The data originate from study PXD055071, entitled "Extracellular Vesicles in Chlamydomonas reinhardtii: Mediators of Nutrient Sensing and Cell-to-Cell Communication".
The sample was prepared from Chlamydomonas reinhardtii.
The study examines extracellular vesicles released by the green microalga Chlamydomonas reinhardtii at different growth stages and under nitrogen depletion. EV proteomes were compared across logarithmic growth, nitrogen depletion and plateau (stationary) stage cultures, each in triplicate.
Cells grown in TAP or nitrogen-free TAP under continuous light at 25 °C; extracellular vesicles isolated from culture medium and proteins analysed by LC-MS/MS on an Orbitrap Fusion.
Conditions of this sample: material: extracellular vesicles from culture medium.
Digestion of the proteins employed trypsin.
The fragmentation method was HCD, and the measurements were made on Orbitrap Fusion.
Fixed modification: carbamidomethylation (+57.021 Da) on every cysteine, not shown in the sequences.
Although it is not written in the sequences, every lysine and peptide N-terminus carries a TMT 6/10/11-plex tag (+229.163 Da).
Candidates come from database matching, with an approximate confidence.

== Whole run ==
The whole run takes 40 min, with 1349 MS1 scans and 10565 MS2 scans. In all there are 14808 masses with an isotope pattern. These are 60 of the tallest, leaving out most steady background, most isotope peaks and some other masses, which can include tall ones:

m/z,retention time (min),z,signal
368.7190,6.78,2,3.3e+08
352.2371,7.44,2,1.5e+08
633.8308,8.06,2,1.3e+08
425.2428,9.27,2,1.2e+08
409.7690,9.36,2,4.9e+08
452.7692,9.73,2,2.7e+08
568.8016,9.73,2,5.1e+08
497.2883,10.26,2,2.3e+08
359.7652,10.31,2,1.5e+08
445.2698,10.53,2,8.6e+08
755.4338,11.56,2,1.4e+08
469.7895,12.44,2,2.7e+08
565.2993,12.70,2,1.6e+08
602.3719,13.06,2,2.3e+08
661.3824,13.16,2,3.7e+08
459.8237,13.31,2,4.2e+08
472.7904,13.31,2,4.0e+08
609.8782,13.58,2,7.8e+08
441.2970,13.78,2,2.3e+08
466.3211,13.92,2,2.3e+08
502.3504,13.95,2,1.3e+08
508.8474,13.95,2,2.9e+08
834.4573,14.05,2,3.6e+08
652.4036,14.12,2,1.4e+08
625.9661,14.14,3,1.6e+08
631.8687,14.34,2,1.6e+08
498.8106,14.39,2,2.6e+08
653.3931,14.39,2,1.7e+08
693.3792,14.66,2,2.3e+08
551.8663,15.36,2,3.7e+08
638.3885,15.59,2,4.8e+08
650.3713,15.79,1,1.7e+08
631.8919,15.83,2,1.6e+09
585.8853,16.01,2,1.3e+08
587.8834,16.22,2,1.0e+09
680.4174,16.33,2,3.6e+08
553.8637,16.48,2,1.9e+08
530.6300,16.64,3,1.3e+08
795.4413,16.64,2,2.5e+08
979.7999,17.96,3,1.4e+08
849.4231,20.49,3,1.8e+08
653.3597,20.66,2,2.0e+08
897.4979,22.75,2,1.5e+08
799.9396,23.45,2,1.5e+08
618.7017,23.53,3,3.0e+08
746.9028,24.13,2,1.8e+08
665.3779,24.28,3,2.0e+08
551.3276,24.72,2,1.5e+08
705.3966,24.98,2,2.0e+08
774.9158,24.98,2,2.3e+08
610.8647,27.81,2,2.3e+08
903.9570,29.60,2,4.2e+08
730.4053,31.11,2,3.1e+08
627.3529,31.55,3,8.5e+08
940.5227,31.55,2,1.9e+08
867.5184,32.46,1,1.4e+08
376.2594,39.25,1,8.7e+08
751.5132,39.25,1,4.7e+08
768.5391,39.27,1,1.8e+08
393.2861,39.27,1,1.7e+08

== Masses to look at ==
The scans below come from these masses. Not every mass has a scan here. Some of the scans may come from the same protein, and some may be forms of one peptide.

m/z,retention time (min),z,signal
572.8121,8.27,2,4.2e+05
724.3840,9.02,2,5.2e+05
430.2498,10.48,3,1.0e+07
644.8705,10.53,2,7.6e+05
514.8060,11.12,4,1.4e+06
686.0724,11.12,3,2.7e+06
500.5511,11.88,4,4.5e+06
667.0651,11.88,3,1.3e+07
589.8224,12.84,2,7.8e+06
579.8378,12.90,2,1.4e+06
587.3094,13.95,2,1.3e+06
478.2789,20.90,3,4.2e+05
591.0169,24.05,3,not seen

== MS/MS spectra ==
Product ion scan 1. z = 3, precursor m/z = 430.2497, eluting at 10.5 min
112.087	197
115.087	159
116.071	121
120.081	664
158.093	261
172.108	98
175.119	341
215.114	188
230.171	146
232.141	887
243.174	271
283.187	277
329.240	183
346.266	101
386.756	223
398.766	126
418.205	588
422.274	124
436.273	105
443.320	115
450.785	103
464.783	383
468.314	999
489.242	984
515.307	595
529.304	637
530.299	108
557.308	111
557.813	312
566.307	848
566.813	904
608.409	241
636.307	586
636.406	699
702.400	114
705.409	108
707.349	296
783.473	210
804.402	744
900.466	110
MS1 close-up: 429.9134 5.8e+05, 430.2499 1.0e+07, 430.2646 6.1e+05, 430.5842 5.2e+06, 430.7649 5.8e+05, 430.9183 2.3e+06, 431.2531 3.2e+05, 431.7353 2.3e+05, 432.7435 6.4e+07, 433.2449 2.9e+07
Top hit: VRPAFAGEGR
Probability: 0.99
From: UDP-3-O-acyl-N-acetylglucosamine deacetylase (CHLRE_16g653350v5, A0A2K3CSZ9)
Fragment matches:
112.087,R-NH3 immonium
120.081,F immonium
158.093,y1-NH3
175.119,y1
215.114,y2-NH3
230.171,tag ion
232.141,y2
243.174,b2++
283.187,b3-NH3++
329.240,b1
418.205,y4
436.273,b6++
464.783,b7++
468.314,b2-NH3
489.242,y5
529.304,b8++
557.813,b9++
636.307,y6
636.406,b4-NH3
707.349,y7
783.473,b5-NH3
804.402,y8

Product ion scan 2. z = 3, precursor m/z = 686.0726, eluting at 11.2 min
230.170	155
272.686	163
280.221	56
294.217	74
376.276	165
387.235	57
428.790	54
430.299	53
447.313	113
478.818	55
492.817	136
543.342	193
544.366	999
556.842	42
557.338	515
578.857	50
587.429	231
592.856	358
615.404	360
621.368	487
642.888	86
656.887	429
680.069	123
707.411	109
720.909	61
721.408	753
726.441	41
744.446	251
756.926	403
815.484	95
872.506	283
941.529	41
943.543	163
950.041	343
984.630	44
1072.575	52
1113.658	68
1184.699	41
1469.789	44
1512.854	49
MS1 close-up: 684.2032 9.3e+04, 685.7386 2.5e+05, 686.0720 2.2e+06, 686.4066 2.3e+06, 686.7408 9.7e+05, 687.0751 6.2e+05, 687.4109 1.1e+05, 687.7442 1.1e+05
Top hit: KPATQEAGAEAPAK
Probability: 0.99
From: a variant or close relative of Histone H2B.3 (P54346)
Fragment matches:
230.170,tag ion
272.686,y3++
294.217,b1++
376.276,y1
428.790,b4++
447.313,y2
492.817,b5++
544.366,y3
557.338,b6++
587.429,b1
592.856,b7++
615.404,y4
621.368,b8++
656.887,b9++
680.069,prec-H2O+++
721.408,b10++
726.441,y5-H2O
744.446,y5
756.926,b11++
815.484,y6
872.506,y7
943.543,y8
984.630,b5
1072.575,y9
1113.658,b6
1184.699,b7
1469.789,y13
1512.854,b11

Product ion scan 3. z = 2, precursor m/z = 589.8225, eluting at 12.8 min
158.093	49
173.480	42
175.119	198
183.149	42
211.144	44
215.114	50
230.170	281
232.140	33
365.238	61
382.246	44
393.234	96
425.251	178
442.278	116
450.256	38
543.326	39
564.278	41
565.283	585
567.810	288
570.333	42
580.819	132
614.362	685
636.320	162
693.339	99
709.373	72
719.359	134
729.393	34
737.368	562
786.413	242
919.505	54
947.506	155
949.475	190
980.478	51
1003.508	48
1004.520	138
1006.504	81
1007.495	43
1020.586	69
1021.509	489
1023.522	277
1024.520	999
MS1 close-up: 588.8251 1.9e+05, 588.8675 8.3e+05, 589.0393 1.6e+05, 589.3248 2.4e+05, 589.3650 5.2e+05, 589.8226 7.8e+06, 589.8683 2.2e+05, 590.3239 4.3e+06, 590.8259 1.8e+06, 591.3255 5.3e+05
Top hit: YGDATPLGR
Probability: 0.99
From: Peptidyl-prolyl cis-trans isomerase (CHLRE_13g588100v5, A8HUU9)
Fragment matches:
158.093,y1-NH3
175.119,y1
183.149,int(PL-CO)
211.144,int(PL)
215.114,y2-NH3
230.170,tag ion
232.140,y2
365.238,a1
393.234,b1
425.251,y4-NH3
442.278,y4
450.256,b2
543.326,y5
565.283,b3
580.819,prec-H2O++
614.362,y6
636.320,b4
709.373,a5
719.359,b5-H2O
729.393,y7
737.368,b5
786.413,y8
919.505,a7
947.506,b7
1004.520,b8

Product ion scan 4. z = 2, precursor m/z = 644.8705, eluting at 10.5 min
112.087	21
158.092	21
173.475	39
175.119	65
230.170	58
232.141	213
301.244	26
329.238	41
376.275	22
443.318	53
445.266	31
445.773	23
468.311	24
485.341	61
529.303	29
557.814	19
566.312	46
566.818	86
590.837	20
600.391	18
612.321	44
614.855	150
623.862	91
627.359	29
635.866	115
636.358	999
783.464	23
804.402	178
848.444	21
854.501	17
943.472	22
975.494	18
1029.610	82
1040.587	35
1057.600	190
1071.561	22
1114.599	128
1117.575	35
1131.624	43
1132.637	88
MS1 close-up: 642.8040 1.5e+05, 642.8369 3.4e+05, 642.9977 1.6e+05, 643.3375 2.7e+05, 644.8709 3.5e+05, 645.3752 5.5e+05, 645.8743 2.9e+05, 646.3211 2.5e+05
Same neutral mass as scan 1, in a different charge state and at about the same time. Recurring here: that scan's b1, b8++, b9++, y1, y2 and y8.
Top hit: VRPAFAGEGR
Probability: 0.90
From: UDP-3-O-acyl-N-acetylglucosamine deacetylase (CHLRE_16g653350v5, A0A2K3CSZ9)
Fragment matches:
112.087,R-NH3 immonium
158.092,y1-NH3
175.119,y1
230.170,tag ion
232.141,y2
301.244,a1
329.238,b1
468.311,b2-NH3
485.341,b2
529.303,b8++
557.814,b9++
635.866,prec-H2O++
636.358,prec-NH3++
804.402,y8
854.501,b6-NH3
943.472,y9-NH3
1029.610,a8
1057.600,b8

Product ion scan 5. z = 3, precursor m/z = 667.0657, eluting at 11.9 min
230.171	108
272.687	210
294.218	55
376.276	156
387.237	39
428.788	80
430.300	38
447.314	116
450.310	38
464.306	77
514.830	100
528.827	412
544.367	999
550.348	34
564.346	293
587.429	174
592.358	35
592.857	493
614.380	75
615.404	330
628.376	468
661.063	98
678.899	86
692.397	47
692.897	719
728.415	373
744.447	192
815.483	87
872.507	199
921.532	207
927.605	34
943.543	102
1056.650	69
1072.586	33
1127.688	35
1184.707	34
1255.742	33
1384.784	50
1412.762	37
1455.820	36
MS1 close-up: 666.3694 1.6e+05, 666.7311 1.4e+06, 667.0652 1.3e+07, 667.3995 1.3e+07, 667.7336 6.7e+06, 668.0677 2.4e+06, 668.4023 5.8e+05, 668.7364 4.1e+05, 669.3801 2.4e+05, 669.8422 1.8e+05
Top hit: KPATAEAGAEAPAK
Probability: 0.99
From: Histone H2B.3 (P54346)
Fragment matches:
230.171,tag ion
272.687,y3++
294.218,b1++
376.276,y1
428.788,b4++
447.314,y2
464.306,b5++
528.827,b6++
544.367,y3
564.346,b7++
587.429,b1
592.857,b8++
615.404,y4
628.376,b9++
661.063,prec-H2O+++
692.897,b10++
728.415,b11++
744.447,y5
815.483,y6
872.507,y7
927.605,b5
943.543,y8
1056.650,b6
1072.586,y9
1127.688,b7
1184.707,b8
1255.742,b9
1384.784,b10
1412.762,y13
1455.820,b11

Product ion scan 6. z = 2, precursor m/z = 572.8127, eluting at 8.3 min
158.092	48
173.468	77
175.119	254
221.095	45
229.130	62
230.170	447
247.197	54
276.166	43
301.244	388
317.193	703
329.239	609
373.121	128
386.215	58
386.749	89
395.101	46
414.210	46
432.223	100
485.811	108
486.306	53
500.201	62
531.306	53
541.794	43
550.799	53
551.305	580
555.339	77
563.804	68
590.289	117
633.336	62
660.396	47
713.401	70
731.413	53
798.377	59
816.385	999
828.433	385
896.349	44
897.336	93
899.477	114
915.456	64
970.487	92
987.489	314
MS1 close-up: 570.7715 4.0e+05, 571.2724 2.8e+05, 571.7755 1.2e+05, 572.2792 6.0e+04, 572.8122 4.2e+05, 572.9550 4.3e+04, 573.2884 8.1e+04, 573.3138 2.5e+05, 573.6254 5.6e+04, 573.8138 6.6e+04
Top hit: VPEGTN[+0.9840]AAR
Probability: 0.99
From: UDP-3-O-acyl-N-acetylglucosamine deacetylase (CHLRE_16g653350v5, A0A2K3CSZ9)
Fragment matches:
158.092,y1-NH3
175.119,y1
229.130,y2-NH3
230.170,tag ion
301.244,a1
317.193,y3
329.239,b1
414.210,y4-H2O
432.223,y4
500.201,int(PEGTN[+0.9840])
555.339,b3
563.804,prec-H2O++
590.289,y6
713.401,b5
798.377,y8-H2O
816.385,y8
828.433,b6
899.477,b7

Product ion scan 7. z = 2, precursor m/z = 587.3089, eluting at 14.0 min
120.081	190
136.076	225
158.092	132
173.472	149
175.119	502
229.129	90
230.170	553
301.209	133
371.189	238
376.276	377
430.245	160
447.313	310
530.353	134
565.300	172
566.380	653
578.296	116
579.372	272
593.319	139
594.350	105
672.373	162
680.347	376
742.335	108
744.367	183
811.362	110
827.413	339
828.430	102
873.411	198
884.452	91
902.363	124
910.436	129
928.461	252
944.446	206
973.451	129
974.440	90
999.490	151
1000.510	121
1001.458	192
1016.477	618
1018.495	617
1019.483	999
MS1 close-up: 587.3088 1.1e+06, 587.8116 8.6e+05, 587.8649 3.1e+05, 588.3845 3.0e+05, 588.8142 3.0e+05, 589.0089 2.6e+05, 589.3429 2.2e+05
Top hit: AEYSFTAR
Probability: 0.99
From: asparagine--tRNA ligase (CHLRE_03g193800v5, A0A2K3DYJ4)
Fragment matches:
120.081,F immonium
136.076,Y immonium
158.092,y1-NH3
175.119,y1
229.129,y2-NH3
230.170,tag ion
301.209,b1
430.245,b2
593.319,b3
680.347,b4
744.367,y6
827.413,b5
873.411,y7
928.461,b6
999.490,b7

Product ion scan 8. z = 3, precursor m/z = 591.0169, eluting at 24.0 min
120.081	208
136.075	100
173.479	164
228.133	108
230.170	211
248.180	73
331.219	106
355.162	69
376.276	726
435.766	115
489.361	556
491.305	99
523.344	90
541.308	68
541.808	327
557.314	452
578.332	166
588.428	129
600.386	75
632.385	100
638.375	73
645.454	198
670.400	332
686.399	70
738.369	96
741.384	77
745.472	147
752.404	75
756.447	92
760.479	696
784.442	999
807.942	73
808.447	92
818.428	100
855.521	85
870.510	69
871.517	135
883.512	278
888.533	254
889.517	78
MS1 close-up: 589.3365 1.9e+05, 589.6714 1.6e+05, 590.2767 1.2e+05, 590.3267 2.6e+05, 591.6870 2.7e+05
Top hit: TPELNVQN[+0.9840]GVLK
Probability: 0.99
From: Uncharacterized protein (CHLRE_12g494100v5, A0A2K3D1T9)
Fragment matches:
228.133,int(LN)
230.170,tag ion
331.219,b1
376.276,y1
489.361,y2
557.314,b3
588.428,y3
645.454,y4
670.400,b4
756.447,a5
760.479,y5
784.442,b5
855.521,a6
871.517,y6-NH3
883.512,b6
888.533,y6

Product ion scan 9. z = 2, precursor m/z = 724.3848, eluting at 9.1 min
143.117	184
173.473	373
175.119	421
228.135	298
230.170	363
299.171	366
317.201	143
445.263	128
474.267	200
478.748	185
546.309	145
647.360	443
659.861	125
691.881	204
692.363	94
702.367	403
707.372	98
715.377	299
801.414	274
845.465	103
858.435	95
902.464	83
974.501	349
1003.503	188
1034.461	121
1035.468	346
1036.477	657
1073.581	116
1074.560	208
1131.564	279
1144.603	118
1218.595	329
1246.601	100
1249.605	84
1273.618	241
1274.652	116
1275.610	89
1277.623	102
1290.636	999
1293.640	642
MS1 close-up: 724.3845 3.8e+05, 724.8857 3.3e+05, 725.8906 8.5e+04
Top hit: SGATTPTEVAER
Probability: 0.99
From: Amidase domain-containing protein (CHLRE_02g103350v5, A0A2K3E2G1)
Fragment matches:
175.119,y1
230.170,tag ion
317.201,b1
445.263,b3
474.267,y4
546.309,b4
647.360,b5
715.377,prec-H2O++
801.414,y7
845.465,b7
902.464,y8
974.501,b8
1003.503,y9
1073.581,b9
1074.560,y10
1131.564,y11
1144.603,b10

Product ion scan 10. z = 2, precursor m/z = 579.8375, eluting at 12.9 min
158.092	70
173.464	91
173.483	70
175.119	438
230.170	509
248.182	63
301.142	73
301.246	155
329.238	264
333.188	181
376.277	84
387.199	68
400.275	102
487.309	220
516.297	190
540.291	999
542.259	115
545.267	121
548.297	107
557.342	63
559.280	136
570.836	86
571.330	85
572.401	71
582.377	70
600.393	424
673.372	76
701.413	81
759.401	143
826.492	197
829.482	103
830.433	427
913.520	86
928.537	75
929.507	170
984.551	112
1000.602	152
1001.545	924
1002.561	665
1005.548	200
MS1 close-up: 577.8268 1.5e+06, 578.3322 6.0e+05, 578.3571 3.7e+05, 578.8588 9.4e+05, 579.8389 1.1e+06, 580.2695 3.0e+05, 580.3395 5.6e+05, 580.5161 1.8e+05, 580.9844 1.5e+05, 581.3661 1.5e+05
Top hit: VASIPESAR
Probability: 0.99
From: Nudix hydrolase domain-containing protein (CHLRE_12g551800v5, A0A2K3D649)
Fragment matches:
158.092,y1-NH3
175.119,y1
230.170,tag ion
301.246,a1
329.238,b1
333.188,y3
400.275,b2
487.309,b3
542.259,y5-NH3
559.280,y5
570.836,prec-H2O++
571.330,prec-NH3++
572.401,a4
582.377,b4-H2O
600.393,b4
759.401,y7
826.492,b6
830.433,y8
913.520,b7
984.551,b8

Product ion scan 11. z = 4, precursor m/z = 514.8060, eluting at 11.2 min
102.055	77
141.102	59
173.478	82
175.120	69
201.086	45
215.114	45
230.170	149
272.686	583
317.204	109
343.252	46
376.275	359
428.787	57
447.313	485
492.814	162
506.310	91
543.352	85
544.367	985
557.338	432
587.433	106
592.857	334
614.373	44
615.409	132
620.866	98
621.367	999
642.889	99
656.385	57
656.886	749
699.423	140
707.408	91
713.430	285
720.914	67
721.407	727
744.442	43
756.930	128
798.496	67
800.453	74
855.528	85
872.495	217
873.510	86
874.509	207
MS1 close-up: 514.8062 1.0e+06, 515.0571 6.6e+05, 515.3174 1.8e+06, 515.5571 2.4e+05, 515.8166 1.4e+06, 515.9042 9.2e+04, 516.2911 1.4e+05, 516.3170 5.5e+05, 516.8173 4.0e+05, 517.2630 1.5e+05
The same neutral mass as scan 2, in a different charge state and at about the same time. The peaks in common include that scan's b10++, b11++, y1, y2, y3, y3++, y4 and y5.
Top hit: KPATQEAGAEAPAK
Probability: 0.99
From: a variant or close relative of Histone H2B.3 (P54346)
Fragment matches:
102.055,E immonium
201.086,int(EA)
230.170,tag ion
272.686,y3++
376.275,y1
428.787,b4++
447.313,y2
492.814,b5++
544.367,y3
557.338,b6++
587.433,b1
592.857,b7++
615.409,y4
621.367,b8++
656.886,b9++
721.407,b10++
744.442,y5
756.930,b11++

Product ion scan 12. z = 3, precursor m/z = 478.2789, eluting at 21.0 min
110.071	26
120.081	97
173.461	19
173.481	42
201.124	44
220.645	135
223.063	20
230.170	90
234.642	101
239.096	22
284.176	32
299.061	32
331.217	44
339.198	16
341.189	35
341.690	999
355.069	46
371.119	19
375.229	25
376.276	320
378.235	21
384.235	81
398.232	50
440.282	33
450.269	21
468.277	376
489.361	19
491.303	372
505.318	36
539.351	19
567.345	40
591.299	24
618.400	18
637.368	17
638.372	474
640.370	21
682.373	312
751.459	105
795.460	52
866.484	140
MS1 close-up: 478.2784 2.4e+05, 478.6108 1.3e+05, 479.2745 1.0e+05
Top hit: THVDIFDK
Probability: 0.99
From: Uridine 5'-monophosphate synthase (CHLRE_01g048950v5, A0A2K3E7W9)
Fragment matches:
110.071,H immonium
120.081,F immonium
230.170,tag ion
234.642,b2++
284.176,b3++
331.217,b1
341.690,b4++
376.276,y1
398.232,b5++
440.282,a2
450.269,b2-H2O
468.277,b2
491.303,y2
539.351,a3
567.345,b3
638.372,y3
682.373,b4
751.459,y4
795.460,b5
866.484,y5

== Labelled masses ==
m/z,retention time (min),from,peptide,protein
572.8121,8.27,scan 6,VPEGTN[+0.9840]AAR,UDP-3-O-acyl-N-acetylglucosamine deacetylase (A0A2K3CSZ9)
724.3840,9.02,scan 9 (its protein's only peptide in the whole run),SGATTPTEVAER,Amidase domain-containing protein (A0A2K3E2G1) (rests on one peptide)
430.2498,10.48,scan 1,VRPAFAGEGR,UDP-3-O-acyl-N-acetylglucosamine deacetylase (A0A2K3CSZ9)
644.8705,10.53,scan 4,VRPAFAGEGR,UDP-3-O-acyl-N-acetylglucosamine deacetylase (A0A2K3CSZ9)
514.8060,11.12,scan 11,KPATQEAGAEAPAK,a variant or close relative of Histone H2B.3 (P54346)
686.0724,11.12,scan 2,KPATQEAGAEAPAK,a variant or close relative of Histone H2B.3 (P54346)
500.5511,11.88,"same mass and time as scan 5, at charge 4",KPATAEAGAEAPAK,Histone H2B.3 (P54346)
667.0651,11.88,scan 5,KPATAEAGAEAPAK,Histone H2B.3 (P54346)
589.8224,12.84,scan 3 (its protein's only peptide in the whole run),YGDATPLGR,Peptidyl-prolyl cis-trans isomerase (A8HUU9) (rests on one peptide)
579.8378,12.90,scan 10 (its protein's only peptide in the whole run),VASIPESAR,Nudix hydrolase domain-containing protein (A0A2K3D649) (rests on one peptide)
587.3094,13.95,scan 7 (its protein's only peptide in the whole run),AEYSFTAR,asparagine--tRNA ligase (A0A2K3DYJ4) (rests on one peptide)
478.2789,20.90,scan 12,THVDIFDK,Uridine 5'-monophosphate synthase (A0A2K3E7W9)
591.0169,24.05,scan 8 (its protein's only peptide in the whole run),TPELNVQN[+0.9840]GVLK,Uncharacterized protein (A0A2K3D1T9) (rests on one peptide)

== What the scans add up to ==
- Scans 1, 4 and 6: 2 peptides of UDP-3-O-acyl-N-acetylglucosamine deacetylase (CHLRE_16g653350v5, A0A2K3CSZ9). These scans cover residues 128-137 and 142-150 of its 609 residues.
- Scans 2, 5 and 11: 2 peptides of Histone H2B.3 (P54346) or of its close relatives.